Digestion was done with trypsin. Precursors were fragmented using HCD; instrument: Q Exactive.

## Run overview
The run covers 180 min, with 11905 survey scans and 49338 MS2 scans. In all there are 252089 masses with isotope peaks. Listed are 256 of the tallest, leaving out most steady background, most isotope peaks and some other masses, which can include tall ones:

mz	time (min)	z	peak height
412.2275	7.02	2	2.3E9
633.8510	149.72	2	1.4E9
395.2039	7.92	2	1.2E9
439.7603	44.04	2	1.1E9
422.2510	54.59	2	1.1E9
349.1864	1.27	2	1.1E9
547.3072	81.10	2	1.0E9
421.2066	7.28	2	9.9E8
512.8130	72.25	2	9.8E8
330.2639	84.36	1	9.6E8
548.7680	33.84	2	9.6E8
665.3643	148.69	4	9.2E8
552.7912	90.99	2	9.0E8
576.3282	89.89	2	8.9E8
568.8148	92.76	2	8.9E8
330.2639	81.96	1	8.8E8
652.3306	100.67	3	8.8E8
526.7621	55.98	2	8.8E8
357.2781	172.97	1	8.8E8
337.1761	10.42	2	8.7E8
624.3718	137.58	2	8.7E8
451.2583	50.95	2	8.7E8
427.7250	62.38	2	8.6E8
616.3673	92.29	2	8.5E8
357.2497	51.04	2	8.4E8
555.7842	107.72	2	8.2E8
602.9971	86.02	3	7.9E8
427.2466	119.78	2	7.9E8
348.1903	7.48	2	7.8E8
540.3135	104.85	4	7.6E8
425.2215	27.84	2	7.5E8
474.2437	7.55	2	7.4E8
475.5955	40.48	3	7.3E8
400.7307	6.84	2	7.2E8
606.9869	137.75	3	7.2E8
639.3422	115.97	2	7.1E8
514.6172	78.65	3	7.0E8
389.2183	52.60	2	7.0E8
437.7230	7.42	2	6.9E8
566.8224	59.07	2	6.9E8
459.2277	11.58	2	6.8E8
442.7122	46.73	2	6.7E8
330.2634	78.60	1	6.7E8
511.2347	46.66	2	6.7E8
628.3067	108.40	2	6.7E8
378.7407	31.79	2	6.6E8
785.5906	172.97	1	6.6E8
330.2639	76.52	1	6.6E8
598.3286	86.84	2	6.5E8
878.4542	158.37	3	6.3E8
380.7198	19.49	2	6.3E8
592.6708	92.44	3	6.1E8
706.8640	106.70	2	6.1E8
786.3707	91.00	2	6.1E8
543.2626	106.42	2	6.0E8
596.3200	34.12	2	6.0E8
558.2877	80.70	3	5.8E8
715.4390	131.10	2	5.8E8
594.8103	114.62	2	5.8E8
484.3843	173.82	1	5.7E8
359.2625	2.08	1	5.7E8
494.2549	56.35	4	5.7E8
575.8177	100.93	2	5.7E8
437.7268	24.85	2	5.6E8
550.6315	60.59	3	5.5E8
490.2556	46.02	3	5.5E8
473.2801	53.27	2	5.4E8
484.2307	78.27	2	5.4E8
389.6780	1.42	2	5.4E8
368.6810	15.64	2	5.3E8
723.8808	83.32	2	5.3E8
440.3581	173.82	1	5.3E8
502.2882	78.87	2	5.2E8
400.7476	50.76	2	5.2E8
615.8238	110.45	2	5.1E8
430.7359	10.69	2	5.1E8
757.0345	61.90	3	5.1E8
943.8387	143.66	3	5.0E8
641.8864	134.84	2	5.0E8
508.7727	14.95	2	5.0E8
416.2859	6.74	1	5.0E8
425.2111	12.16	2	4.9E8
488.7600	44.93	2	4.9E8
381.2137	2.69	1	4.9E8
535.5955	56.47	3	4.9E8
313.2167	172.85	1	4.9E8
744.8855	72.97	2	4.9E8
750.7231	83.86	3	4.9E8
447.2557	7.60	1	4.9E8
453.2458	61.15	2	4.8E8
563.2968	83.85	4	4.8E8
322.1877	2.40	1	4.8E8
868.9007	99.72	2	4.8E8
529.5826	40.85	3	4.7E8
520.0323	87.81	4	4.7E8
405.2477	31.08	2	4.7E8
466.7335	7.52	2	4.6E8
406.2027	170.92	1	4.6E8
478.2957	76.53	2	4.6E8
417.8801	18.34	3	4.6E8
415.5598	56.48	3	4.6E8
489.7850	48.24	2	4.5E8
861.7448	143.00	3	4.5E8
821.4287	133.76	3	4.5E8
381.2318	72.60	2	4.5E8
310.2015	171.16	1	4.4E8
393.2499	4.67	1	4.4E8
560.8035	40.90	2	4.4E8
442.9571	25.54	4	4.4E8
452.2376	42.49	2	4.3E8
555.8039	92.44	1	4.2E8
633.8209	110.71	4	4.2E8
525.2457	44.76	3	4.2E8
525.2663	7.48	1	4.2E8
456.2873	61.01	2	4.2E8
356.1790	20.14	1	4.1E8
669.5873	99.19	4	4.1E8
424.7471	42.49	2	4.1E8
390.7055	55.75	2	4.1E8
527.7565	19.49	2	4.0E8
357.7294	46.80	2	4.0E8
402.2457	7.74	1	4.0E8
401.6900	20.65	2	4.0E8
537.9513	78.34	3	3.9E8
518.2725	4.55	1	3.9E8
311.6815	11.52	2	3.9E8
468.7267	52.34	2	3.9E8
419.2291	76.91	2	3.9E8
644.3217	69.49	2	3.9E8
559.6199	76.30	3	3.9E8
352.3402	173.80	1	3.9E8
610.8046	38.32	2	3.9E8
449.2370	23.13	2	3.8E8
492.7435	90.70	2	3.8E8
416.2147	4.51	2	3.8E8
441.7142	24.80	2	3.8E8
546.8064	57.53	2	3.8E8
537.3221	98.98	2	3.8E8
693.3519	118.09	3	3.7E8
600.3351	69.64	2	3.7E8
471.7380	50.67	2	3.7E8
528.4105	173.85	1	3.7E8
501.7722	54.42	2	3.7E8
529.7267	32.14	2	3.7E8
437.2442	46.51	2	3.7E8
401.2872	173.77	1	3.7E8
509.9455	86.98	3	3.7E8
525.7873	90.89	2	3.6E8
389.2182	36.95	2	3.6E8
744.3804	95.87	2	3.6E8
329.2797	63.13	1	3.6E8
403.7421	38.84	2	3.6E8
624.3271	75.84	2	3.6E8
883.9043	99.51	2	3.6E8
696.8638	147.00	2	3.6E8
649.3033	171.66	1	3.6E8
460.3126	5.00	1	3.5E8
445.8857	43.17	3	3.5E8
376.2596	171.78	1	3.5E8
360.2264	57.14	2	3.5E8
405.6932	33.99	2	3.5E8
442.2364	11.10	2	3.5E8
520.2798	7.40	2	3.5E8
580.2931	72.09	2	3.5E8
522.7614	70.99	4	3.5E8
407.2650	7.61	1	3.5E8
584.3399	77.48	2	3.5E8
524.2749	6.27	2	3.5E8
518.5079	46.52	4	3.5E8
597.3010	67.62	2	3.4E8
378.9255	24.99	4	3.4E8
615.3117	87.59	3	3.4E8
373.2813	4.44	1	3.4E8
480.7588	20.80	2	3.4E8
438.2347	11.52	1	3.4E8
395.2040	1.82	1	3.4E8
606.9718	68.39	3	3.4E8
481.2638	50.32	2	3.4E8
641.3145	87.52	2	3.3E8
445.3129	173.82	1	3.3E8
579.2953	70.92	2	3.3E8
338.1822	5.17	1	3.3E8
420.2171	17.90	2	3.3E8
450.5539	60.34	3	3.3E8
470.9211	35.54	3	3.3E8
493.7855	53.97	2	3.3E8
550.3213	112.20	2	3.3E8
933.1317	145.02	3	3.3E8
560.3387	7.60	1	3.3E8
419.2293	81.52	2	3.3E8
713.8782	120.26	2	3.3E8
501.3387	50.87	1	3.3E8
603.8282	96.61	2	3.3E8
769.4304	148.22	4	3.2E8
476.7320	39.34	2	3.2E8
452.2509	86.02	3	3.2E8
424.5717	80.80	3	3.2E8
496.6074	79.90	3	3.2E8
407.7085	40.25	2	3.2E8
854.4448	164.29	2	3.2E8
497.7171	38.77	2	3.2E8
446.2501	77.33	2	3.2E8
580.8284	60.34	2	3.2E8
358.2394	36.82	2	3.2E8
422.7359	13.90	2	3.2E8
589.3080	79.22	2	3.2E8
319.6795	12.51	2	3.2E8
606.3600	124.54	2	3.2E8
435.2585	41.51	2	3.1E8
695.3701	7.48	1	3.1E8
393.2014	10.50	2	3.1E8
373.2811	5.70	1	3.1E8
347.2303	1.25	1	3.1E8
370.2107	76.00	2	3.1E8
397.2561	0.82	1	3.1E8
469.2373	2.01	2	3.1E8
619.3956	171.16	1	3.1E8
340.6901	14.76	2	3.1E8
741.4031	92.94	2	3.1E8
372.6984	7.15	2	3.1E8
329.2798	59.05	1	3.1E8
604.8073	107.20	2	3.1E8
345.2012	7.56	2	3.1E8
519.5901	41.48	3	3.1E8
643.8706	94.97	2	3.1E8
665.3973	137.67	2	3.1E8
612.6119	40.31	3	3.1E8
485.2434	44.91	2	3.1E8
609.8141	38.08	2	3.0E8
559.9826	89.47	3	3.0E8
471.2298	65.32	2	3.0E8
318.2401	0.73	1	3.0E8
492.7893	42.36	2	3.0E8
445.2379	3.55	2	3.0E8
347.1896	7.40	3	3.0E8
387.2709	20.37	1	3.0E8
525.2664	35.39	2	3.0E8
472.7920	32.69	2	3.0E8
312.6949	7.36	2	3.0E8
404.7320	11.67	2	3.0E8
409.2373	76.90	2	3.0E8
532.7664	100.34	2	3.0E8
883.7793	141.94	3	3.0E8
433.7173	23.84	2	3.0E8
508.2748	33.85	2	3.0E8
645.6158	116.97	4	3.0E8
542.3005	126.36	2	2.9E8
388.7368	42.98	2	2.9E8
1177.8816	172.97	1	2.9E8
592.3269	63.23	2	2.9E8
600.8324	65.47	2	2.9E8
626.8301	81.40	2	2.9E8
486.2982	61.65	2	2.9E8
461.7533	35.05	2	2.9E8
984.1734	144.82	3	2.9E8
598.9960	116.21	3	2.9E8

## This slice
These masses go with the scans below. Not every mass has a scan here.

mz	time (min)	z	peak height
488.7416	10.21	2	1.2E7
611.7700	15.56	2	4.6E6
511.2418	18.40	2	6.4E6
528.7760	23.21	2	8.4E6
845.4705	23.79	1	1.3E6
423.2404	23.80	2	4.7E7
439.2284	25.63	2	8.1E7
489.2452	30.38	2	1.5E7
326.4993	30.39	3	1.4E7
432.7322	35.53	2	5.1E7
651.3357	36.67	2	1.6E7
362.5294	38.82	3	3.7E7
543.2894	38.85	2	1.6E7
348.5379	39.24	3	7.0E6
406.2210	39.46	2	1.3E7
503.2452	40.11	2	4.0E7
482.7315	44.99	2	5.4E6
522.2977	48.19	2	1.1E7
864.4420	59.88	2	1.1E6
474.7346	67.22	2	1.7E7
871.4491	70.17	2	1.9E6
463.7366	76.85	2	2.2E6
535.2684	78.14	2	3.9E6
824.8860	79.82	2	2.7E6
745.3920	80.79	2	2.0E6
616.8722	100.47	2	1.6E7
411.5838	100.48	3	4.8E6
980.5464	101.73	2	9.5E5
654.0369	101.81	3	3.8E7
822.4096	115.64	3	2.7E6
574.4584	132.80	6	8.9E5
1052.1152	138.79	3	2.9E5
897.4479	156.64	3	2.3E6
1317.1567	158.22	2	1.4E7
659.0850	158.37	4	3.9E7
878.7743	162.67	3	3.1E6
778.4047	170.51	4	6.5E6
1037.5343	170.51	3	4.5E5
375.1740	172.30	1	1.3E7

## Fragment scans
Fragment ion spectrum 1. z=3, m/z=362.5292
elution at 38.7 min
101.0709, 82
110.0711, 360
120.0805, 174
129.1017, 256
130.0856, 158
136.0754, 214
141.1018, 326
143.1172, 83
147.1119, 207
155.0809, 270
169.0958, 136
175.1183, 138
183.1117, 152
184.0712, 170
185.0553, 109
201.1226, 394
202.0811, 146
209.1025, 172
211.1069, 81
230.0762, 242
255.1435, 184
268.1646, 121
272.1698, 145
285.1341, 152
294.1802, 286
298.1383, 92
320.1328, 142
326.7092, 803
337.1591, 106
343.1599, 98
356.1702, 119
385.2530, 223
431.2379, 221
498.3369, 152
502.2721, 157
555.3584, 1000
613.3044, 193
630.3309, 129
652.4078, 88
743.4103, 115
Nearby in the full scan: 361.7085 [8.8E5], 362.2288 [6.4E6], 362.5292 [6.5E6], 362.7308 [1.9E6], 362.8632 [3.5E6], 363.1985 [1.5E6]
Proposed peptides:
  INDLQAHFK (prob. 99%)
Labelled peaks:
147.1119,y1
294.1802,y2
431.2379,y3
502.2721,y4
630.3309,y5
743.4103,y6
343.1599,b3
129.1017,y1-H2O
130.0856,y1-NH3
613.3044,y5-NH3
211.1069,b2-NH3
337.1591,int QAH
356.1702,int AHF
101.0709,immonium Q
110.0711,immonium H
120.0805,immonium F

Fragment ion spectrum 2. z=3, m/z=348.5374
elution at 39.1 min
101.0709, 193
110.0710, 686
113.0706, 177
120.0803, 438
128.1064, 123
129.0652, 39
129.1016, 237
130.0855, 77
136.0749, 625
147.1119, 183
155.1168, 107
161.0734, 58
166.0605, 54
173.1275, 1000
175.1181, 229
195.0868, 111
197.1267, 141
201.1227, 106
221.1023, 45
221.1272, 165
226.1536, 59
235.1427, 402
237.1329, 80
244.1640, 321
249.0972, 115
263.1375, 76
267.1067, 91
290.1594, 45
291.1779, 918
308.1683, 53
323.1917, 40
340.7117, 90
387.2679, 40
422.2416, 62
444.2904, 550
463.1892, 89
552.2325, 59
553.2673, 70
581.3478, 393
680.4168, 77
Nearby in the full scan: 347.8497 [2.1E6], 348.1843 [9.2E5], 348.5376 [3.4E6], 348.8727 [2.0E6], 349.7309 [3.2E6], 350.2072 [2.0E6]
Proposed peptides:
  TVYVHGLVR (prob. 99%)
Labelled peaks:
175.1181,y1
387.2679,y3
444.2904,y4
581.3478,y5
291.1779,y5(2+)
680.4168,y6
340.7117,y6(2+)
422.2416,y7(2+)
201.1227,b2
173.1275,a2
195.0868,int HG
235.1427,int VY-CO
237.1329,int VH
263.1375,int VY
308.1683,int HGL
110.0710,immonium H
136.0749,immonium Y

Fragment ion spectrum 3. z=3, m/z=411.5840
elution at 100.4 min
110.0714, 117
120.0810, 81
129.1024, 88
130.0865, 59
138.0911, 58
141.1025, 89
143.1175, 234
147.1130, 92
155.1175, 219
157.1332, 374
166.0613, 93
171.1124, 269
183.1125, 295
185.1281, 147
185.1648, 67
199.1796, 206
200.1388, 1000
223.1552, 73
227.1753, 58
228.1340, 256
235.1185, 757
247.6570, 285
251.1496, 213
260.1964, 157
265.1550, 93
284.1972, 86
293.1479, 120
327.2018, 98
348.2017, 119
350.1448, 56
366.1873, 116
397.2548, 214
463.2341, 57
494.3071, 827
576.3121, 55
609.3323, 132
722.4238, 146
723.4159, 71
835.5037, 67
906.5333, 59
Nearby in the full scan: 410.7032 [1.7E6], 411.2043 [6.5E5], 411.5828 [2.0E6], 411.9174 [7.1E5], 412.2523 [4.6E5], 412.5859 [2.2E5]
Proposed peptides:
  NLVAIIDPHIK (prob. 99%)
Labelled peaks:
147.1130,y1
260.1964,y2
397.2548,y3
494.3071,y4
247.6570,y4(2+)
609.3323,y5
722.4238,y6
835.5037,y7
906.5333,y8
228.1340,b2
327.2018,b3
129.1024,y1-H2O
130.0865,y1-NH3
200.1388,a2
143.1175,int VA-CO
157.1332,int AI-CO
171.1124,int VA
185.1281,int AI
199.1796,int II-CO
223.1552,int HI-CO
227.1753,int II
235.1185,int PH
251.1496,int HI
284.1972,int LVA
348.2017,int PHI
350.1448,int DPH
110.0714,immonium H

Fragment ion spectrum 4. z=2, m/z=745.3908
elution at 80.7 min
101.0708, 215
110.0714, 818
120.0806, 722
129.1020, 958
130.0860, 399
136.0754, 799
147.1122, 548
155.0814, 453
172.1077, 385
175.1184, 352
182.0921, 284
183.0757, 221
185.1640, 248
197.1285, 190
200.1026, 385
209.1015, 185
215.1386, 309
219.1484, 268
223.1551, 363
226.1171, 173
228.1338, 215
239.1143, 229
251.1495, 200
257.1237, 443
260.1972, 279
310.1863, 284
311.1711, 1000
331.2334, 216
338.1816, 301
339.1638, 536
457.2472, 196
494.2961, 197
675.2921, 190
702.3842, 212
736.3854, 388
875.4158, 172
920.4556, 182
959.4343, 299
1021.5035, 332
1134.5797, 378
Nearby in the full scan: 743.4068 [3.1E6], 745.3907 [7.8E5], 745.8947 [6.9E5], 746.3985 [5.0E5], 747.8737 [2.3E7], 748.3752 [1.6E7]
Proposed peptides: none found

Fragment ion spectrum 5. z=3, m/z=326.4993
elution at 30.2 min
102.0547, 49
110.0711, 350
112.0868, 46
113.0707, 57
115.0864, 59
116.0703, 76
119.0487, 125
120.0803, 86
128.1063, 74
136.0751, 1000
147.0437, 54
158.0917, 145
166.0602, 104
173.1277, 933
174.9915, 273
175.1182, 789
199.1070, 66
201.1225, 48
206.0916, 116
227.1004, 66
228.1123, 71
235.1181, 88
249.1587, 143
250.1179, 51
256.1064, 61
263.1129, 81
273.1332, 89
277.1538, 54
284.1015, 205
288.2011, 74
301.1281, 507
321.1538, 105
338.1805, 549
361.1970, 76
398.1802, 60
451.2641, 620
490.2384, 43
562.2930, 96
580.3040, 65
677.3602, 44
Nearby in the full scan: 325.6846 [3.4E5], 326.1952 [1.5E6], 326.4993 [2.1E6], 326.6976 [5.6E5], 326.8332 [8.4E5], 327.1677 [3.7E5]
Proposed peptides:
  YHPELYR (prob. 99%)
Labelled peaks:
175.1182,y1
338.1805,y2
451.2641,y3
580.3040,y4
677.3602,y5
301.1281,b2
398.1802,b3
158.0917,y1-NH3
321.1538,y2-NH3
562.2930,y4-H2O
273.1332,a2
199.1070,int PE-CO
227.1004,int PE
235.1181,int HP
249.1587,int LY-CO
277.1538,int LY
102.0547,immonium E
110.0711,immonium H
112.0868,immonium R-NH3
136.0751,immonium Y

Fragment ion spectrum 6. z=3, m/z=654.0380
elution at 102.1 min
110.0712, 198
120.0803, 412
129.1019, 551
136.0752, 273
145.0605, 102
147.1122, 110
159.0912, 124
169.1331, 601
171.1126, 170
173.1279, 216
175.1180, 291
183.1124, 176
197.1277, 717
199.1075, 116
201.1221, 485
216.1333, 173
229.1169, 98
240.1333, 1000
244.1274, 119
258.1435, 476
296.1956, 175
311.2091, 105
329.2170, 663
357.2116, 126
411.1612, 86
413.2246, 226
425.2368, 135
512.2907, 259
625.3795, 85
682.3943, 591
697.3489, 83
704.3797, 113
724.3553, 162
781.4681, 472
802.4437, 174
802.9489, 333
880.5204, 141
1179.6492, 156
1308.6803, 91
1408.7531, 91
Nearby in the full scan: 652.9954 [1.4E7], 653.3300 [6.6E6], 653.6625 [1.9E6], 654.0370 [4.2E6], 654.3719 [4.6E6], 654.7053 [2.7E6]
Proposed peptides:
  ISGVPVVEGNQVVGIVTHR (prob. 99%)
Labelled peaks:
175.1180,y1
413.2246,y3
512.2907,y4
625.3795,y5
682.3943,y6
781.4681,y7
880.5204,y8
1308.6803,y12
704.3797,y13(2+)
802.4437,y15(2+)
201.1221,b2
258.1435,b3
357.2116,b4
1179.6492,b12
183.1124,b2-H2O
240.1333,b3-H2O
173.1279,a2
329.2170,a4
145.0605,int SG
169.1331,int VP-CO
171.1126,int GI
197.1277,int VP
229.1169,int VE
244.1274,int SGV
296.1956,int VPV
425.2368,int PVVE
110.0712,immonium H
802.9489,y15(2+) iso1

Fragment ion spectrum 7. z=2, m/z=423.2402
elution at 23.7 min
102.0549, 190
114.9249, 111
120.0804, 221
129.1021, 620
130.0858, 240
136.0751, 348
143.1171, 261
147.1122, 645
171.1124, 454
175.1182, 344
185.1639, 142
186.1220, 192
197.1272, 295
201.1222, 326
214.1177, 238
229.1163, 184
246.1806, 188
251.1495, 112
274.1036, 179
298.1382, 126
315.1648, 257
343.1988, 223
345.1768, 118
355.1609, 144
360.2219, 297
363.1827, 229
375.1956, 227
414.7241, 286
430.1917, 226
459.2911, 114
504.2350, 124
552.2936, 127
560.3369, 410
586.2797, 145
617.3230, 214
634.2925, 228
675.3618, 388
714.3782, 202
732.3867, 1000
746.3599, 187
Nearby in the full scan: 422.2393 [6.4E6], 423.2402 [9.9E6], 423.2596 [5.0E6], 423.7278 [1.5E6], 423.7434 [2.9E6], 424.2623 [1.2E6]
Proposed peptides:
  LGDTVNVK (prob. 99%)
Labelled peaks:
147.1122,y1
246.1806,y2
360.2219,y3
459.2911,y4
560.3369,y5
675.3618,y6
732.3867,y7
171.1124,b2
129.1021,y1-H2O
130.0858,y1-NH3
343.1988,y3-NH3
714.3782,y7-H2O
143.1171,a2
414.7241,precursor-NH3(2+)
186.1220,int VN-CO
201.1222,int TV
214.1177,int VN
274.1036,int GDT
315.1648,int TVN
430.1917,int DTVN

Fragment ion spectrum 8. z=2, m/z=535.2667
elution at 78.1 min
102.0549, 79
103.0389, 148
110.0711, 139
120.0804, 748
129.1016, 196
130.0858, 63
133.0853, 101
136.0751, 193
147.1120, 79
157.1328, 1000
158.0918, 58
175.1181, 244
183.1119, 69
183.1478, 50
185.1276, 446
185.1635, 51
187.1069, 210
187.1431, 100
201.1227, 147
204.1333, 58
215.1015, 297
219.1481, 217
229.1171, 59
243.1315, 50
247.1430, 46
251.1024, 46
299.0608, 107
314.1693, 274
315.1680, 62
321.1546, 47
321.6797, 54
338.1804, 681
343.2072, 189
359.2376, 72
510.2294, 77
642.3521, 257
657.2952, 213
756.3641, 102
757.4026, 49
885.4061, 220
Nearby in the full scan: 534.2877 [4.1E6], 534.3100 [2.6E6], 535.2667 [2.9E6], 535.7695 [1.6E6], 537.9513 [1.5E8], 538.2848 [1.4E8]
Proposed peptides:
  AIEVFGDYR (prob. 99%)
Labelled peaks:
175.1181,y1
338.1804,y2
510.2294,y4
657.2952,y5
756.3641,y6
885.4061,y7
185.1276,b2
314.1693,b3
158.0918,y1-NH3
321.1546,y2-NH3
157.1328,a2
201.1227,int EV-CO
219.1481,int VF-CO
229.1171,int EV
243.1315,int IE
247.1430,int VF
102.0549,immonium E
120.0804,immonium F
136.0751,immonium Y

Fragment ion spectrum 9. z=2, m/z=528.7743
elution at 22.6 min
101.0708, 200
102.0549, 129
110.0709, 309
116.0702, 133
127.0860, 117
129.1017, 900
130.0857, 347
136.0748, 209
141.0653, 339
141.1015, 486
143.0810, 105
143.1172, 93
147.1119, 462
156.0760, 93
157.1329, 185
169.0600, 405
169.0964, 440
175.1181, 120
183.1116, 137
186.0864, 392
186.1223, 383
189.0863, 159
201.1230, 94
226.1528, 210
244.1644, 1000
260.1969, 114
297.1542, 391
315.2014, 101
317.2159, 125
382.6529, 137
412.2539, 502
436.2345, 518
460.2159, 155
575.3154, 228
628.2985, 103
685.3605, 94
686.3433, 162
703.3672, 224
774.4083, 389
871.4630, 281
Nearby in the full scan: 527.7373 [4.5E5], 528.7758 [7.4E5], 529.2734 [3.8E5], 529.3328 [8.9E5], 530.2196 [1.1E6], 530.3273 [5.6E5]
Proposed peptides:
  ANPAQYPAPK (prob. 99%)
Labelled peaks:
147.1119,y1
244.1644,y2
315.2014,y3
412.2539,y4
575.3154,y5
703.3672,y6
774.4083,y7
871.4630,y8
436.2345,y8(2+)
186.0864,b2
129.1017,y1-H2O
130.0857,y1-NH3
226.1528,y2-H2O
686.3433,y6-NH3
169.0600,b2-NH3
141.1015,int PA-CO
169.0964,int PA
297.1542,int PAQ
460.2159,int PAQY
101.0708,immonium Q
136.0748,immonium Y

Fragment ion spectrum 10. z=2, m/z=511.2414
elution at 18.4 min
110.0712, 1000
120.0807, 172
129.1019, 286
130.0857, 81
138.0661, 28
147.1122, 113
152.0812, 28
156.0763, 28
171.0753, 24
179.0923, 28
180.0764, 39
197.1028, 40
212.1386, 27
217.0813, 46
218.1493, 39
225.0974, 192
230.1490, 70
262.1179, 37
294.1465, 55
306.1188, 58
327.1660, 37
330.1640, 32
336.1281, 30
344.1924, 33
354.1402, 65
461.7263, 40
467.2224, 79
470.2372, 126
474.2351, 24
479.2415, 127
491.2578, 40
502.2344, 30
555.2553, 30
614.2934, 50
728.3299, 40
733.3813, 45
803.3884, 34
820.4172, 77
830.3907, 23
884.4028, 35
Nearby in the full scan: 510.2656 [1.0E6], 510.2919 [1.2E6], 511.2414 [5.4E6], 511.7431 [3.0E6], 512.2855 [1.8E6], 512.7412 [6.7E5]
Proposed peptides:
  HSEIFNM(+15.99)K (prob. 50%)
  HSELFNM(+15.99)K (prob. 50%)
Leucine and isoleucine cannot be told apart here.
Labelled peaks, taking the likeliest candidate:
147.1122,y1
294.1465,y2
555.2553,y4
884.4028,y7
225.0974,b2
354.1402,b3
467.2224,b4
614.2934,b5
728.3299,b6
129.1019,y1-H2O
130.0857,y1-NH3
230.1490,y2-CH4SO
344.1924,y3-CH4SO
491.2578,y4-CH4SO
733.3813,y6-CH4SO
820.4172,y7-CH4SO
336.1281,b3-H2O
197.1028,a2
479.2415,precursor-CH4SO(2+)
502.2344,precursor-H2O(2+)
217.0813,int SE
262.1179,int FN
330.1640,int SEI
110.0712,immonium H
120.0807,immonium F

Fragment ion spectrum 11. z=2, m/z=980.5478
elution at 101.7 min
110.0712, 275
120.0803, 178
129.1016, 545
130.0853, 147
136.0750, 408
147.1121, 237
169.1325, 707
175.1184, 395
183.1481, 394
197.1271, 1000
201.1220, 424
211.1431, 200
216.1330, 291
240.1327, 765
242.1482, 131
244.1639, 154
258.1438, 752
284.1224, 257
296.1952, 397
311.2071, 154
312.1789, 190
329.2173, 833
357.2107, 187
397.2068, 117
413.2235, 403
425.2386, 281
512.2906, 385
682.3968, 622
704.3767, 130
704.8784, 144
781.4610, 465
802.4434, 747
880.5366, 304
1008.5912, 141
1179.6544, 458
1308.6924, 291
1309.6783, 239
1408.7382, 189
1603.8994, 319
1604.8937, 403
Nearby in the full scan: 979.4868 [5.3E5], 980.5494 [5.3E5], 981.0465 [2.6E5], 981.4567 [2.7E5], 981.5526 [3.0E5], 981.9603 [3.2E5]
The same neutral mass as scan 6, in a different charge state and at about the same time. Shared peaks include that scan's y1, y3, y4, y6, y8, y12, y13(2+) and y15(2+).
Proposed peptides:
  ISGVPVVEGNQVVGIVTHR (prob. 99%)
Labelled peaks:
175.1184,y1
312.1789,y2
413.2235,y3
512.2906,y4
682.3968,y6
880.5366,y8
1008.5912,y9
1308.6924,y12
704.3767,y13(2+)
1603.8994,y15
802.4434,y15(2+)
201.1220,b2
258.1438,b3
357.2107,b4
1179.6544,b12
240.1327,b3-H2O
329.2173,a4
169.1325,int VP-CO
197.1271,int VP
296.1952,int VPV
425.2386,int PVVE
110.0712,immonium H
704.8784,y13(2+) iso1
1604.8937,y15 iso1

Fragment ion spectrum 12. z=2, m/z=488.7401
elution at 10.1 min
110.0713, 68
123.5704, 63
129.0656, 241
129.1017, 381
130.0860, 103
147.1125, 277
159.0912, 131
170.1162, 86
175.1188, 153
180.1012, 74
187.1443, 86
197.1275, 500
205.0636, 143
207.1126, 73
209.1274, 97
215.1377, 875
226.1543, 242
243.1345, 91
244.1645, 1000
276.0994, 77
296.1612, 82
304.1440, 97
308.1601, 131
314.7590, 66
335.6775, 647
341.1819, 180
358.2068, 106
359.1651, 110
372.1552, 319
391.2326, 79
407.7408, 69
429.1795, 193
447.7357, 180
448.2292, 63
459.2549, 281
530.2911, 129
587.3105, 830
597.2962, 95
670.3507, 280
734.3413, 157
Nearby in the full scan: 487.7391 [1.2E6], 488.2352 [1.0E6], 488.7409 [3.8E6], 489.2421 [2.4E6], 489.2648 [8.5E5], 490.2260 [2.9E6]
Proposed peptides:
  EIM(+15.99)GATNPK (prob. 99%)
Labelled peaks:
147.1125,y1
244.1645,y2
358.2068,y3
459.2549,y4
530.2911,y5
587.3105,y6
734.3413,y7
243.1345,b2
129.1017,y1-H2O
130.0860,y1-NH3
226.1543,y2-H2O
341.1819,y3-NH3
670.3507,y7-CH4SO
359.1651,y7-NH3(2+)
372.1552,b3-H2O
429.1795,b4-H2O
215.1377,a2
129.0656,int GA
205.0636,int M(+15.99)G
276.0994,int M(+15.99)GA

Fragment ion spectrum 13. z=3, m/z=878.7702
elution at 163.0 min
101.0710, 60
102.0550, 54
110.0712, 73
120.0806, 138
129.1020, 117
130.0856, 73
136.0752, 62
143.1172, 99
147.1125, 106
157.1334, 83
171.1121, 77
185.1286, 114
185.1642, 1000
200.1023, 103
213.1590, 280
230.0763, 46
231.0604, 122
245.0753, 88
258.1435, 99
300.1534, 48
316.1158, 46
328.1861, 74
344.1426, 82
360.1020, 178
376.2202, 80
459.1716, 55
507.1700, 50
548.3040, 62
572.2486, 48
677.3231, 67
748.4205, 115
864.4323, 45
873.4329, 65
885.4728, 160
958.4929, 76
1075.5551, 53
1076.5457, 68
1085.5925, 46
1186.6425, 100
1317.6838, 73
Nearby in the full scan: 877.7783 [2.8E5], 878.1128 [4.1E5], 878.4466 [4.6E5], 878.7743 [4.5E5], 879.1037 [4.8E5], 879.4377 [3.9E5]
Proposed peptides:
  VIN(+0.98)DEFGIEEGLMTTVHSITATQK (prob. 95%)
Labelled peaks:
147.1125,y1
376.2202,y3
548.3040,y5
748.4205,y7
885.4728,y8
1085.5925,y10
1186.6425,y11
1317.6838,y12
873.4329,y16(2+)
958.4929,y18(2+)
213.1590,b2
328.1861,b3
572.2486,b5
129.1020,y1-H2O
130.0856,y1-NH3
258.1435,y2-NH3
864.4323,y16-H2O(2+)
185.1642,a2
143.1172,int GI-CO
171.1121,int GI
231.0604,int N(+0.98)D
245.0753,int DE
300.1534,int GIE
316.1158,int EEG
344.1426,int IN(+0.98)D
360.1020,int N(+0.98)DE
507.1700,int N(+0.98)DEF
101.0710,immonium Q
102.0550,immonium E
110.0712,immonium H
120.0806,immonium F

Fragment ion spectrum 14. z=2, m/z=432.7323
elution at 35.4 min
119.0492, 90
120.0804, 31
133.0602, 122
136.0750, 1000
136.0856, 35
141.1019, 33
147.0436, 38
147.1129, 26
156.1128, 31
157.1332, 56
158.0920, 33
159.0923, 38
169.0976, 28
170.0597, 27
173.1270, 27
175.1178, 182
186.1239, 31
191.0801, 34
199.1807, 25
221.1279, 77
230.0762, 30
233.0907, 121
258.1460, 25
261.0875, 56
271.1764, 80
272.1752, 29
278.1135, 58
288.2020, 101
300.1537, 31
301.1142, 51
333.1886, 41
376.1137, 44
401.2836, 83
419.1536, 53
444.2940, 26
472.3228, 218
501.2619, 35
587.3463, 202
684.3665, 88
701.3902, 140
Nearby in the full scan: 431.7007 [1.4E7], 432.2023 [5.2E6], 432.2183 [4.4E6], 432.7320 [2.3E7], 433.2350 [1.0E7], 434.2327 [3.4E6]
Proposed peptides:
  YNDAIIR (prob. 99%)
Labelled peaks:
175.1178,y1
288.2020,y2
401.2836,y3
472.3228,y4
587.3463,y5
701.3902,y6
278.1135,b2
158.0920,y1-NH3
271.1764,y2-NH3
684.3665,y6-NH3
261.0875,b2-NH3
376.1137,b3-NH3
230.0762,int ND
300.1537,int DAI
301.1142,int NDA
136.0750,immonium Y

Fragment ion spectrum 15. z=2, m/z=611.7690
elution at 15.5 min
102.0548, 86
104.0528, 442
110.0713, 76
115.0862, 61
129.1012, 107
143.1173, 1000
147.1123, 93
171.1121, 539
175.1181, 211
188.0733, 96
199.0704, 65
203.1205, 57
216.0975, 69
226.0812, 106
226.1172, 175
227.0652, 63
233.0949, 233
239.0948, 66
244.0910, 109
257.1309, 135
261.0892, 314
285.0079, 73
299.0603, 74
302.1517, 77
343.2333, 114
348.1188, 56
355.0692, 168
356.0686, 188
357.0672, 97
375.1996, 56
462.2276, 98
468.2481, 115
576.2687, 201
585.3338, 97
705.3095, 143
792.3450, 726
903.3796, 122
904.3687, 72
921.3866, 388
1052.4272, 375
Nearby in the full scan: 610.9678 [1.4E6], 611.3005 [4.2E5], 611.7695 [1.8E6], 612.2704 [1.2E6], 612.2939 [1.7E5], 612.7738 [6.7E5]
Proposed peptides:
  AVMESENSAER (prob. 99%)
Labelled peaks:
175.1181,y1
375.1996,y3
462.2276,y4
576.2687,y5
705.3095,y6
792.3450,y7
921.3866,y8
1052.4272,y9
171.1121,b2
302.1517,b3
903.3796,y8-H2O
904.3687,y8-NH3
143.1173,a2
216.0975,int EN-CO
226.0812,int EN-H2O
233.0949,int ME-CO
244.0910,int EN
261.0892,int ME
348.1188,int MES
102.0548,immonium E
104.0528,immonium M

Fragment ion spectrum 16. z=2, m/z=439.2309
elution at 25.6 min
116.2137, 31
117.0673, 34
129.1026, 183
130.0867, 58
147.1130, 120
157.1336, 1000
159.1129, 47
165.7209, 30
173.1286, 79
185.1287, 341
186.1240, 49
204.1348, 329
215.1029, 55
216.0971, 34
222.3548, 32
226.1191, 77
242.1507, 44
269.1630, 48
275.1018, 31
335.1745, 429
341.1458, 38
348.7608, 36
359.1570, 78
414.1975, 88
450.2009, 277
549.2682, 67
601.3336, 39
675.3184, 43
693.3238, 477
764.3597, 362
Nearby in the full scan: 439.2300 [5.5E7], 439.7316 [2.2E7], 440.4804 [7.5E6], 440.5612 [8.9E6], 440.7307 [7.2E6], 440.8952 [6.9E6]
Proposed peptides:
  LAGSVDMGK (prob. 90%)
Labelled peaks:
147.1130,y1
204.1348,y2
335.1745,y3
450.2009,y4
549.2682,y5
693.3238,y7
764.3597,y8
185.1287,b2
242.1507,b3
129.1026,y1-H2O
130.0867,y1-NH3
186.1240,y2-H2O
675.3184,y7-H2O
157.1336,a2
215.1029,int VD
216.0971,int AGS
359.1570,int GSVD

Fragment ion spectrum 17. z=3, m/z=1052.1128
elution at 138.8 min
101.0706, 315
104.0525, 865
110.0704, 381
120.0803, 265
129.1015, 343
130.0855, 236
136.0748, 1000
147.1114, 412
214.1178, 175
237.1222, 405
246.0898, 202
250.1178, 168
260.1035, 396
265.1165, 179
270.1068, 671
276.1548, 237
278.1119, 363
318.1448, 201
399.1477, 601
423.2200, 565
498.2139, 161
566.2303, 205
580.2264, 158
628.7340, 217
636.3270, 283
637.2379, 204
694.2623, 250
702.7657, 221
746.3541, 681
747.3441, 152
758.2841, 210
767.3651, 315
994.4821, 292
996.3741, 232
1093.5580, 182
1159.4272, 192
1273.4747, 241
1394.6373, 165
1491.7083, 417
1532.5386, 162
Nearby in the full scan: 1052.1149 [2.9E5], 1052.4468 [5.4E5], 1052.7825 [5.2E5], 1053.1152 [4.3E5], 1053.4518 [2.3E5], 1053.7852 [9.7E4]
Proposed peptides:
  TYEHYGMNYNMQMPGDEVNLMNVFEK (prob. 99%)
Labelled peaks:
147.1114,y1
276.1548,y2
423.2200,y3
636.3270,y5
767.3651,y6
994.4821,y8
1093.5580,y9
1394.6373,y12
1491.7083,y13
746.3541,y13(2+)
265.1165,b2
996.3741,b8
1159.4272,b9
580.2264,b9(2+)
1273.4747,b10
637.2379,b10(2+)
702.7657,b11(2+)
129.1015,y1-H2O
130.0855,y1-NH3
628.7340,b10-NH3(2+)
694.2623,b11-NH3(2+)
758.2841,b12-NH3(2+)
237.1222,a2
214.1178,int VN
246.0898,int MN
250.1178,int NY-CO
260.1035,int MQ
270.1068,int PGD
278.1119,int NY
399.1477,int PGDE
498.2139,int PGDEV
101.0706,immonium Q
104.0525,immonium M
110.0704,immonium H
120.0803,immonium F
136.0748,immonium Y

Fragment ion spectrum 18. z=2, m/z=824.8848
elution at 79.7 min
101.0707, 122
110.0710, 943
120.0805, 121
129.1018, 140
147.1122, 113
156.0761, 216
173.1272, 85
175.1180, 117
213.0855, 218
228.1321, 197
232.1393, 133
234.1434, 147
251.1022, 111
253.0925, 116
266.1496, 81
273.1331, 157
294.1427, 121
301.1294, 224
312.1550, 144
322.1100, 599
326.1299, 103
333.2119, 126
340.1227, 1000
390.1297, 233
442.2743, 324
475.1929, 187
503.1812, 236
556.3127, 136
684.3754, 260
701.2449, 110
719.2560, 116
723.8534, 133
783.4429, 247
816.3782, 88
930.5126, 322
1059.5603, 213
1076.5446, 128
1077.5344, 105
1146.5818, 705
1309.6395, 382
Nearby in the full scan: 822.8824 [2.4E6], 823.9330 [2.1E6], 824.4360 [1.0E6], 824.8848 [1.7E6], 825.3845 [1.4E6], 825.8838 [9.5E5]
Proposed peptides:
  SDHYSEFVQNPLGR (prob. 99%)
Labelled peaks:
175.1180,y1
232.1393,y2
442.2743,y4
556.3127,y5
684.3754,y6
783.4429,y7
930.5126,y8
1059.5603,y9
1146.5818,y10
1309.6395,y11
723.8534,y12(2+)
340.1227,b3
503.1812,b4
719.2560,b6
322.1100,b3-H2O
701.2449,b6-H2O
475.1929,a4
816.3782,precursor-NH3(2+)
228.1321,int VQ
251.1022,int YS
253.0925,int DH
273.1331,int HY-CO
301.1294,int HY
101.0707,immonium Q
110.0710,immonium H
120.0805,immonium F

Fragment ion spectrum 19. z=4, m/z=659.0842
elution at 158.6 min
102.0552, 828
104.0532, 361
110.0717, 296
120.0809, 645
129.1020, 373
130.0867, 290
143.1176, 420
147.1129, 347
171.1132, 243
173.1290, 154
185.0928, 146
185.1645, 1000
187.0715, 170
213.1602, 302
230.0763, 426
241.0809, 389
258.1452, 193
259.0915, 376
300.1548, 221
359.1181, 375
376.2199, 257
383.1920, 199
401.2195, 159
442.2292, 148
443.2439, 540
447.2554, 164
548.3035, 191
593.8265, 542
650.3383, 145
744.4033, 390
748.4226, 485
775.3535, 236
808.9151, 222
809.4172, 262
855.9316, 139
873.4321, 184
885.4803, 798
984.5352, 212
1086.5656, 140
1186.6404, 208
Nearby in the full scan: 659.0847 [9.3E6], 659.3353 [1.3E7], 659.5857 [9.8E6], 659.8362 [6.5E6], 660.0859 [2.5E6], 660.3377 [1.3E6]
Against scan 13, this peptide measures about 0.98 Da lighter. The peaks in common include that scan's b2, y1, y3, y5, y7, y8, y11 and y16(2+).
Proposed peptides:
  VINDEFGIEEGLMTTVHSITATQK (prob. 99%)
Labelled peaks:
147.1129,y1
376.2199,y3
447.2554,y4
548.3035,y5
748.4226,y7
885.4803,y8
443.2439,y8(2+)
984.5352,y9
1186.6404,y11
593.8265,y11(2+)
744.4033,y14(2+)
808.9151,y15(2+)
873.4321,y16(2+)
213.1602,b2
442.2292,b4
775.3535,b7
129.1020,y1-H2O
130.0867,y1-NH3
258.1452,y2-NH3
650.3383,y12-H2O(2+)
185.1645,a2
143.1176,int GI-CO
171.1132,int GI
187.0715,int EG
230.0763,int ND
241.0809,int EE-H2O
259.0915,int EE
300.1548,int GIE
359.1181,int NDE
102.0552,immonium E
104.0532,immonium M
110.0717,immonium H
120.0809,immonium F
809.4172,y15(2+) iso1

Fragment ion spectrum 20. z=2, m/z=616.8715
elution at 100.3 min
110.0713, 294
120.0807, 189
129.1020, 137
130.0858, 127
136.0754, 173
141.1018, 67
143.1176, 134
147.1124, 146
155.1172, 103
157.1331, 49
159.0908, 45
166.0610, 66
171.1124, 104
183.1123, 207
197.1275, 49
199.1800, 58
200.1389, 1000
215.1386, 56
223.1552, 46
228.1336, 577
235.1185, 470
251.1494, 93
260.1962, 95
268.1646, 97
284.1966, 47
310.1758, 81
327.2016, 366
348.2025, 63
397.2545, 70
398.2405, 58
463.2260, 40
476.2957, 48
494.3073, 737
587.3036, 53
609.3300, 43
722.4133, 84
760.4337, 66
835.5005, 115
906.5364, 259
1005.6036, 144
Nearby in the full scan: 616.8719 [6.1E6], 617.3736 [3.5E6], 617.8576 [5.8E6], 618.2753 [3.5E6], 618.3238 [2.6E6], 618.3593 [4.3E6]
The same neutral mass as scan 3, in a different charge state and at about the same time. Shared peaks include scan 3's y1, y2, y3, y4, y5, y6, y7 and y8.
Proposed peptides:
  NLVAIIDPHIK (prob. 99%)
Labelled peaks:
147.1124,y1
260.1962,y2
397.2545,y3
494.3073,y4
609.3300,y5
722.4133,y6
835.5005,y7
906.5364,y8
1005.6036,y9
228.1336,b2
327.2016,b3
398.2405,b4
129.1020,y1-H2O
130.0858,y1-NH3
476.2957,y4-H2O
310.1758,b3-NH3
200.1389,a2
143.1176,int VA-CO
171.1124,int VA
223.1552,int HI-CO
235.1185,int PH
251.1494,int HI
284.1966,int LVA
348.2025,int PHI
463.2260,int IDPH
110.0713,immonium H

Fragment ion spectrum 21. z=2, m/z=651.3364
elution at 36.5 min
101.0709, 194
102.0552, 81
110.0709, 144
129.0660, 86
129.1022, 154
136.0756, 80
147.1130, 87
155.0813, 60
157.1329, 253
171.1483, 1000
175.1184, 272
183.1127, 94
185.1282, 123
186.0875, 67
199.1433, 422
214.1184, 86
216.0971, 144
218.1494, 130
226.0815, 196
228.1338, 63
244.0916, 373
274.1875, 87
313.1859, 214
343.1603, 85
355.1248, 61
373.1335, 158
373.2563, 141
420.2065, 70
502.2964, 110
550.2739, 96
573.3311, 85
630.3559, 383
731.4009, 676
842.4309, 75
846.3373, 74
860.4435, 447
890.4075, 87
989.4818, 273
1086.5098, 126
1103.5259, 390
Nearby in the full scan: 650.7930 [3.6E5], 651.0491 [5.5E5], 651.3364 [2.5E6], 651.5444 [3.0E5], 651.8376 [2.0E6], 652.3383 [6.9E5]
Proposed peptides:
  VVNEETGAEVVR (prob. 99%)
Labelled peaks:
175.1184,y1
274.1875,y2
373.2563,y3
502.2964,y4
573.3311,y5
630.3559,y6
731.4009,y7
860.4435,y8
989.4818,y9
1103.5259,y10
199.1433,b2
313.1859,b3
842.4309,y8-H2O
1086.5098,y10-NH3
171.1483,a2
101.0709,int GA-CO
129.0660,int GA
214.1184,int VN
216.0971,int NE-CO
226.0815,int NE-H2O
244.0916,int NE
343.1603,int VNE
355.1248,int NEE-H2O
373.1335,int NEE
102.0552,immonium E

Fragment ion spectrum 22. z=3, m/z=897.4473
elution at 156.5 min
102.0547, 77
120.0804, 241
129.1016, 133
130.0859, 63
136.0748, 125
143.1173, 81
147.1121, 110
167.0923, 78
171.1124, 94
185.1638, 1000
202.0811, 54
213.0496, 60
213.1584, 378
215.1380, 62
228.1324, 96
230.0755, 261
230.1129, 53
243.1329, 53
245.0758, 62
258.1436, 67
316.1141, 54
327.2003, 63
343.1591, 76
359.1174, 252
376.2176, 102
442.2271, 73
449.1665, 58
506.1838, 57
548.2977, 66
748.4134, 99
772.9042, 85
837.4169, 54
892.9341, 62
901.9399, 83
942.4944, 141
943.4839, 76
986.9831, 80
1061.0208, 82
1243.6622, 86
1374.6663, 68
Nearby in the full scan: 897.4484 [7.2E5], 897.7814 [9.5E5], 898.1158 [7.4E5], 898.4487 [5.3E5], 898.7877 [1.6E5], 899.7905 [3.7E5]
Against scan 19, this peptide measures about 57.01 Da heavier. Recurring here: scan 19's b2, b4, y1, y3, y5 and y7. Shifted by that mass, divided by the ion's charge: that scan's y8 to 942.4944, y11 to 1243.6622, y14(2+) to 772.9042, y15(2+) to 837.4169, y16(2+) to 901.9399.
Proposed peptides:
  VINDEFGIEEGLMTTVH(+57.02)SITATQK (prob. 75%)
Labelled peaks:
147.1121,y1
376.2176,y3
548.2977,y5
748.4134,y7
942.4944,y8
1243.6622,y11
772.9042,y14(2+)
837.4169,y15(2+)
901.9399,y16(2+)
213.1584,b2
327.2003,b3
442.2271,b4
129.1016,y1-H2O
130.0859,y1-NH3
258.1436,y2-NH3
892.9341,y16-H2O(2+)
185.1638,a2
143.1173,int GI-CO
171.1124,int GI
202.0811,int ND-CO
215.1380,int IT
228.1324,int IN
230.0755,int ND
230.1129,int TQ
243.1329,int IE
245.0758,int DE
316.1141,int EEG
343.1591,int IND
359.1174,int NDE
449.1665,int DEFG
506.1838,int NDEF
102.0547,immonium E
120.0804,immonium F

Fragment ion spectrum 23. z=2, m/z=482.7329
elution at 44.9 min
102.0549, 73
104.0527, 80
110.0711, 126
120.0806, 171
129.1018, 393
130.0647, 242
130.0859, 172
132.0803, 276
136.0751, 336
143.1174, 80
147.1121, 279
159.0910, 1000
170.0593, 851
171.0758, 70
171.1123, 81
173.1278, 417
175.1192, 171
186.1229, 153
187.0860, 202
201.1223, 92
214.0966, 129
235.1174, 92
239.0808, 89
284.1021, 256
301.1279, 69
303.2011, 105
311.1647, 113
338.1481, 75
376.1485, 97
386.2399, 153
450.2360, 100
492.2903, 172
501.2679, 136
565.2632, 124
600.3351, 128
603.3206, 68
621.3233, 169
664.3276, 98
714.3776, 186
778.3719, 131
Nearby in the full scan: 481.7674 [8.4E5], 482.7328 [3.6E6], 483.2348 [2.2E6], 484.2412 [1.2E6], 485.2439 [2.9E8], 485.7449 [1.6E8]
Proposed peptides:
  WNVDM(+15.99)GVK (prob. 99%)
Labelled peaks:
147.1121,y1
303.2011,y3
450.2360,y4
565.2632,y5
664.3276,y6
778.3719,y7
301.1279,b2
129.1018,y1-H2O
130.0859,y1-NH3
386.2399,y4-CH4SO
501.2679,y5-CH4SO
600.3351,y6-CH4SO
714.3776,y7-CH4SO
284.1021,b2-NH3
104.0527,immonium M
159.0910,immonium W

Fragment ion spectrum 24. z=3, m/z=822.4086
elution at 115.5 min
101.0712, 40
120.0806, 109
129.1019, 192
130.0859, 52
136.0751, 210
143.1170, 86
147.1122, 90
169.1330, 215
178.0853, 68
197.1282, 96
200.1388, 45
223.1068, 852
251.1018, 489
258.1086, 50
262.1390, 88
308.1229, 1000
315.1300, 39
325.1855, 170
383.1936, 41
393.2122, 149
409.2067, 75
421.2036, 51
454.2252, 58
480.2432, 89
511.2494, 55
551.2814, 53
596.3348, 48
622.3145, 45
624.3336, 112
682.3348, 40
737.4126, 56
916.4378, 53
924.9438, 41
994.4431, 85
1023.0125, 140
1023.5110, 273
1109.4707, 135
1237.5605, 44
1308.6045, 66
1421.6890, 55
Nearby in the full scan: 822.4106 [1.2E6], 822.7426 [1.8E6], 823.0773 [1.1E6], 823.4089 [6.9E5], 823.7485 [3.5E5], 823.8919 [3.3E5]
Proposed peptides:
  SYGLPVQEGIIAKN(+0.98)GDEAAAAFDK (prob. 99%)
Labelled peaks:
147.1122,y1
262.1390,y2
409.2067,y3
480.2432,y4
551.2814,y5
622.3145,y6
994.4431,y10
1109.4707,y11
1237.5605,y12
1308.6045,y13
1421.6890,y14
924.9438,y18(2+)
1023.0125,y20(2+)
251.1018,b2
308.1229,b3
421.2036,b4
129.1019,y1-H2O
130.0859,y1-NH3
916.4378,y18-NH3(2+)
223.1068,a2
393.2122,a4
169.1330,int PV-CO
197.1282,int PV
200.1388,int AK
258.1086,int QE
315.1300,int QEG
325.1855,int PVQ
454.2252,int PVQE
511.2494,int PVQEG
624.3336,int PVQEGI
101.0712,immonium Q
120.0806,immonium F
136.0751,immonium Y
1023.5110,y20(2+) iso1

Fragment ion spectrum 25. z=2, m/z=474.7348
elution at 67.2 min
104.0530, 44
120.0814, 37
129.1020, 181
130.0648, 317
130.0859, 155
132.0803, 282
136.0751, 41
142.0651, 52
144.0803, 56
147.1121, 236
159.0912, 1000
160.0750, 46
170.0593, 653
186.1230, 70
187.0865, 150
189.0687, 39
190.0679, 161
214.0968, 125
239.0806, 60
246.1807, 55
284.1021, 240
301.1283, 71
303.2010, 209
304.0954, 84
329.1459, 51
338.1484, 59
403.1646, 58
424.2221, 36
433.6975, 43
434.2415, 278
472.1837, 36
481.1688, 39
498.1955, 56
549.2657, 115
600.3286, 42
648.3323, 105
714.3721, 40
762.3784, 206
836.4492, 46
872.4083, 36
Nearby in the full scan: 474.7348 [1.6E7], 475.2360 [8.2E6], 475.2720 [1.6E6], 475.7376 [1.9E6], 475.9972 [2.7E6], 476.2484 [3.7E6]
Relative to scan 23, the neutral mass is about 16.00 Da lighter. The peaks in common include scan 23's b2, y1 and y3. Moved by the same mass: scan 23's y4 to 434.2415, y5 to 549.2657, y6 to 648.3323, y7 to 762.3784.
Proposed peptides:
  WNVDMGVK (prob. 99%)
Labelled peaks:
147.1121,y1
246.1807,y2
303.2010,y3
434.2415,y4
549.2657,y5
648.3323,y6
762.3784,y7
301.1283,b2
129.1020,y1-H2O
130.0859,y1-NH3
284.1021,b2-NH3
498.1955,b4-NH3
189.0687,int MG
304.0954,int DMG
329.1459,int NVD
403.1646,int VDMG
104.0530,immonium M
159.0912,immonium W

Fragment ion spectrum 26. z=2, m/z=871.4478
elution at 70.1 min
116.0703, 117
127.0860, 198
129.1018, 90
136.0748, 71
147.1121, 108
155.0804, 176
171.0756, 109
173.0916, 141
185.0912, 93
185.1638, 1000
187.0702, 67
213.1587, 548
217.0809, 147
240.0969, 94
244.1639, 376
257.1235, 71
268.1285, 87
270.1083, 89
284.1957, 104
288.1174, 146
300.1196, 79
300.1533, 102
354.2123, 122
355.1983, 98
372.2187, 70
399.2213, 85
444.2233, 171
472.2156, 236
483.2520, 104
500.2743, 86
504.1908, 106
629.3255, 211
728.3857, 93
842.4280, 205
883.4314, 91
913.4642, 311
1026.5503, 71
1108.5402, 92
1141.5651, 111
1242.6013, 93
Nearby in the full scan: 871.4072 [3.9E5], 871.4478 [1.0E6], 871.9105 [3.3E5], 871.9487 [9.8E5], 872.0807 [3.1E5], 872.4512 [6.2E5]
Proposed peptides: none found

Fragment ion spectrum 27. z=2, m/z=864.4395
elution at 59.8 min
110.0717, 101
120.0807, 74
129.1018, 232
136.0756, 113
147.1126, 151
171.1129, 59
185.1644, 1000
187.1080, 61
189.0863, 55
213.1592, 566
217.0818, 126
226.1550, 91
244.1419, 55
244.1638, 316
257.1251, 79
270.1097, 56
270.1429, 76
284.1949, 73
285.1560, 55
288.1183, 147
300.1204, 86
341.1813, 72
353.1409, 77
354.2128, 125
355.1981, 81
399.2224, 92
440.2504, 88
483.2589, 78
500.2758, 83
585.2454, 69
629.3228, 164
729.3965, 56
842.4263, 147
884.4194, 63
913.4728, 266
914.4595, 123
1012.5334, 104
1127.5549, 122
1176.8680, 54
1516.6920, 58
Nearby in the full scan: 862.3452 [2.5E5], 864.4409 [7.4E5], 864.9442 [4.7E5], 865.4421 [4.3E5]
Proposed peptides:
  VIADTTDVANVEQQPK (prob. 99%)
Labelled peaks:
147.1126,y1
244.1638,y2
629.3228,y5
842.4263,y7
913.4728,y8
1012.5334,y9
1127.5549,y10
213.1592,b2
284.1949,b3
399.2224,b4
500.2758,b5
129.1018,y1-H2O
226.1550,y2-H2O
354.2128,y3-H2O
355.1981,y3-NH3
483.2589,y4-NH3
185.1644,a2
171.1129,int VA
189.0863,int DT-CO
217.0818,int DT
257.1251,int QQ
270.1097,int ADT-H2O
285.1560,int VAN
288.1183,int ADT

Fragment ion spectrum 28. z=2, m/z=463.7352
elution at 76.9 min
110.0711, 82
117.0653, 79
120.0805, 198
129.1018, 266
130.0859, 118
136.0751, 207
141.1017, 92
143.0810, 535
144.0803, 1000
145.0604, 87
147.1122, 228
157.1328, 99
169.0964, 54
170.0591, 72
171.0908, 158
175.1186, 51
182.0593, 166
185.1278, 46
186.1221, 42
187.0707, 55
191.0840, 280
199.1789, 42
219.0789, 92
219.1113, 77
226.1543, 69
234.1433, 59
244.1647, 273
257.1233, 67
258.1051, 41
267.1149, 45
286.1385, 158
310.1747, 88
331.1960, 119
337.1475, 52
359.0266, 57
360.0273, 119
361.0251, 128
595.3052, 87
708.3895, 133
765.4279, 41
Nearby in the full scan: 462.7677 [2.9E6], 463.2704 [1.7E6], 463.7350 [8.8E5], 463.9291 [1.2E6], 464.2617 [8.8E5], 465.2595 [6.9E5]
Proposed peptides:
  SMLGDLYK (prob. 75%)
Labelled peaks:
147.1122,y1
310.1747,y2
595.3052,y5
708.3895,y6
219.0789,b2
129.1018,y1-H2O
130.0859,y1-NH3
191.0840,a2
286.1385,int LGD
136.0751,immonium Y

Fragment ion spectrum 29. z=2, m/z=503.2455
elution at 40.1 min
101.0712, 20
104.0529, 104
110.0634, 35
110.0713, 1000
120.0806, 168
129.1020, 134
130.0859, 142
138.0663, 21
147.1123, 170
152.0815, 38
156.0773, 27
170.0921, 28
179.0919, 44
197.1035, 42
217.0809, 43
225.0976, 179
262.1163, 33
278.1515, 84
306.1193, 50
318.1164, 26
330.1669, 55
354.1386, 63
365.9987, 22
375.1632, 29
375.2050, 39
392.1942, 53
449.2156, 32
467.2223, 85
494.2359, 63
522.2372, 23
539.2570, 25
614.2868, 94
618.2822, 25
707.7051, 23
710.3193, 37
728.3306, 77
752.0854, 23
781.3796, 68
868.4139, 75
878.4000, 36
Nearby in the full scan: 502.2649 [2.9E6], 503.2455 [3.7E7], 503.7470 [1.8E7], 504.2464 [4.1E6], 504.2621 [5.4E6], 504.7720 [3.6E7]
Proposed peptides:
  HSEIFNMK (prob. 50%)
  HSELFNMK (prob. 50%)
Leucine and isoleucine cannot be told apart here.
Labelled peaks, taking the likeliest candidate:
147.1123,y1
278.1515,y2
392.1942,y3
539.2570,y4
781.3796,y6
868.4139,y7
225.0976,b2
354.1386,b3
467.2223,b4
614.2868,b5
728.3306,b6
129.1020,y1-H2O
130.0859,y1-NH3
375.1632,y3-NH3
522.2372,y4-NH3
449.2156,b4-H2O
710.3193,b6-H2O
197.1035,a2
494.2359,precursor-H2O(2+)
217.0809,int SE
262.1163,int FN
104.0529,immonium M
110.0713,immonium H
120.0806,immonium F

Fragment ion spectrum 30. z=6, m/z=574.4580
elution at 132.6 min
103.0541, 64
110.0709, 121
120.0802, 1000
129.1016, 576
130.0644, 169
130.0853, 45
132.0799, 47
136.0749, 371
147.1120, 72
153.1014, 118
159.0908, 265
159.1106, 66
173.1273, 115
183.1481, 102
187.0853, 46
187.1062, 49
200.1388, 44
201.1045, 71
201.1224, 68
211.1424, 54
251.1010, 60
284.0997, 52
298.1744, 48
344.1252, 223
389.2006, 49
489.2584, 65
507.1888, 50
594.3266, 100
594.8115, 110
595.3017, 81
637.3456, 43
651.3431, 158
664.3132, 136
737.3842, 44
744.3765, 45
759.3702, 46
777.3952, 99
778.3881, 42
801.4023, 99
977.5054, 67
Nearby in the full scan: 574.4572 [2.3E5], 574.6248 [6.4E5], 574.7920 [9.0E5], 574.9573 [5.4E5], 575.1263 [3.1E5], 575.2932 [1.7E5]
Proposed peptides:
  AAKPTDIQHPELWNFPMDYPLSIIGHEGHK (prob. 90%)
Labelled peaks:
147.1120,y1
664.3132,y6
777.3952,y7
389.2006,y7(2+)
977.5054,y9
489.2584,y9(2+)
594.3266,y11(2+)
651.3431,b12(2+)
744.3765,b13(2+)
801.4023,b14(2+)
129.1016,y1-H2O
130.0853,y1-NH3
173.1273,int LS-CO
183.1481,int PL-CO
200.1388,int AK
201.1224,int LS
211.1424,int PL
298.1744,int PLS
344.1252,int PMD
507.1888,int PMDY
110.0709,immonium H
120.0802,immonium F
136.0749,immonium Y
159.0908,immonium W

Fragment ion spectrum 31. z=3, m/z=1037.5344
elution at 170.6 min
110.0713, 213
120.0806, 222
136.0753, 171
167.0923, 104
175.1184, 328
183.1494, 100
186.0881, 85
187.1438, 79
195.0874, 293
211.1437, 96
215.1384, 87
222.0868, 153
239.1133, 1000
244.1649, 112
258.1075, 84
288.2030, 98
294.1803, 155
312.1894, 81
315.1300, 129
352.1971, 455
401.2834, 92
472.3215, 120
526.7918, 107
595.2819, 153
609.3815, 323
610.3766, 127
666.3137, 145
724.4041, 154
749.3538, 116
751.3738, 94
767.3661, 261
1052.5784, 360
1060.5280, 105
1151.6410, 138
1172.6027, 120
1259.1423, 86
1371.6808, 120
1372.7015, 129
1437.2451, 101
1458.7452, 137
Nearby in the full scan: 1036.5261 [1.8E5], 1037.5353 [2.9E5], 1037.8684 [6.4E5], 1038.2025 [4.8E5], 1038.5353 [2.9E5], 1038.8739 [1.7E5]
Proposed peptides:
  THLQDATPLTLGQEFSGYVSQLDHALIR (prob. 99%)
Labelled peaks:
175.1184,y1
288.2030,y2
401.2834,y3
472.3215,y4
609.3815,y5
724.4041,y6
1052.5784,y9
526.7918,y9(2+)
1151.6410,y10
1458.7452,y13
1172.6027,y21(2+)
239.1133,b2
352.1971,b3
595.2819,b5
666.3137,b6
767.3661,b7
1371.6808,y25-NH3(2+)
749.3538,b7-H2O
1060.5280,b10-H2O
183.1494,int PL-CO
186.0881,int GQ
187.1438,int LT-CO
211.1437,int PL
215.1384,int LT
258.1075,int QE
294.1803,int TPL-H2O
312.1894,int TPL
315.1300,int QDA
110.0713,immonium H
120.0806,immonium F
136.0753,immonium Y

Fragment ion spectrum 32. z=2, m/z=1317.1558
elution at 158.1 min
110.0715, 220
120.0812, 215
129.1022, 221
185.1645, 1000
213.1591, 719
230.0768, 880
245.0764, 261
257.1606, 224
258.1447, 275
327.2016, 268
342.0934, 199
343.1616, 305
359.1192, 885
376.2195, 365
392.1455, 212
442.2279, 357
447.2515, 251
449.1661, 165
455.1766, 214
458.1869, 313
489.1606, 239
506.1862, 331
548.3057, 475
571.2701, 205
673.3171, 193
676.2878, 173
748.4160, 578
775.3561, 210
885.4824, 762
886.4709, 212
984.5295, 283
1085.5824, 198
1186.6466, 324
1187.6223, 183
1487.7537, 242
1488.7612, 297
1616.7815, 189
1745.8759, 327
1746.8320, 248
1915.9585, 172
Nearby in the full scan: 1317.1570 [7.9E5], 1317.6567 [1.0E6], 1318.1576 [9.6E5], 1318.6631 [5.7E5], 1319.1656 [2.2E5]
The same neutral mass as scan 19, at another charge and at about the same time. Recurring here: that scan's b7, y3, y4, y5, y7, y8, y9 and y11.
Proposed peptides:
  VINDEFGIEEGLMTTVHSITATQK (prob. 99%)
Labelled peaks:
376.2195,y3
447.2515,y4
548.3057,y5
748.4160,y7
885.4824,y8
984.5295,y9
1085.5824,y10
1186.6466,y11
1745.8759,y16
1915.9585,y18
213.1591,b2
327.2016,b3
442.2279,b4
571.2701,b5
775.3561,b7
129.1022,y1-H2O
257.1606,y2-H2O
258.1447,y2-NH3
185.1645,a2
230.0768,int ND
245.0764,int DE
343.1616,int IND
359.1192,int NDE
392.1455,int DEF
449.1661,int DEFG
506.1862,int NDEF
110.0715,immonium H
120.0812,immonium F

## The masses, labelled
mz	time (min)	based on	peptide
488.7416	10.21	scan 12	EIM(+15.99)GATNPK
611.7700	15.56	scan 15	AVMESENSAER
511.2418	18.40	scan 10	HSEIFNM(+15.99)K (I or L uncertain)
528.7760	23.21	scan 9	ANPAQYPAPK
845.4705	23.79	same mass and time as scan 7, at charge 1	LGDTVNVK
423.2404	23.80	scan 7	LGDTVNVK
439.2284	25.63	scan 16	LAGSVDMGK
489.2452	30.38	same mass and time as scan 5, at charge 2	YHPELYR
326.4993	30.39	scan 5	YHPELYR
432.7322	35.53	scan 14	YNDAIIR
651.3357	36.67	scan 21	VVNEETGAEVVR
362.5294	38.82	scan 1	INDLQAHFK
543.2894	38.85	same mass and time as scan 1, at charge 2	INDLQAHFK
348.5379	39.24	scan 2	TVYVHGLVR
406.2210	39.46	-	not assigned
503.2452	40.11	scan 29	HSEIFNMK (I or L uncertain)
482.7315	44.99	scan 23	WNVDM(+15.99)GVK
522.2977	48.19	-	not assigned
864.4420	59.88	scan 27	VIADTTDVANVEQQPK
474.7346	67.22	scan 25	WNVDMGVK
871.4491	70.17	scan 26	not assigned
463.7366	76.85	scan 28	SMLGDLYK (uncertain)
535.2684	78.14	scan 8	AIEVFGDYR
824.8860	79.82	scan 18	SDHYSEFVQNPLGR
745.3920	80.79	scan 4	not assigned
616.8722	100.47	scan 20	NLVAIIDPHIK
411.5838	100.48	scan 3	NLVAIIDPHIK
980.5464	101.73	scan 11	ISGVPVVEGNQVVGIVTHR
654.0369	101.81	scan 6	ISGVPVVEGNQVVGIVTHR
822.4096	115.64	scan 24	SYGLPVQEGIIAKN(+0.98)GDEAAAAFDK
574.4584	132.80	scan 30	AAKPTDIQHPELWNFPMDYPLSIIGHEGHK
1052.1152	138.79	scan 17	TYEHYGMNYNMQMPGDEVNLMNVFEK
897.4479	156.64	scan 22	VINDEFGIEEGLMTTVH(+57.02)SITATQK (uncertain)
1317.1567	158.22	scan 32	VINDEFGIEEGLMTTVHSITATQK
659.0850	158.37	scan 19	VINDEFGIEEGLMTTVHSITATQK
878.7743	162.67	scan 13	VIN(+0.98)DEFGIEEGLMTTVHSITATQK
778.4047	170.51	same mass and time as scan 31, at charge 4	THLQDATPLTLGQEFSGYVSQLDHALIR
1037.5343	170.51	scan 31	THLQDATPLTLGQEFSGYVSQLDHALIR
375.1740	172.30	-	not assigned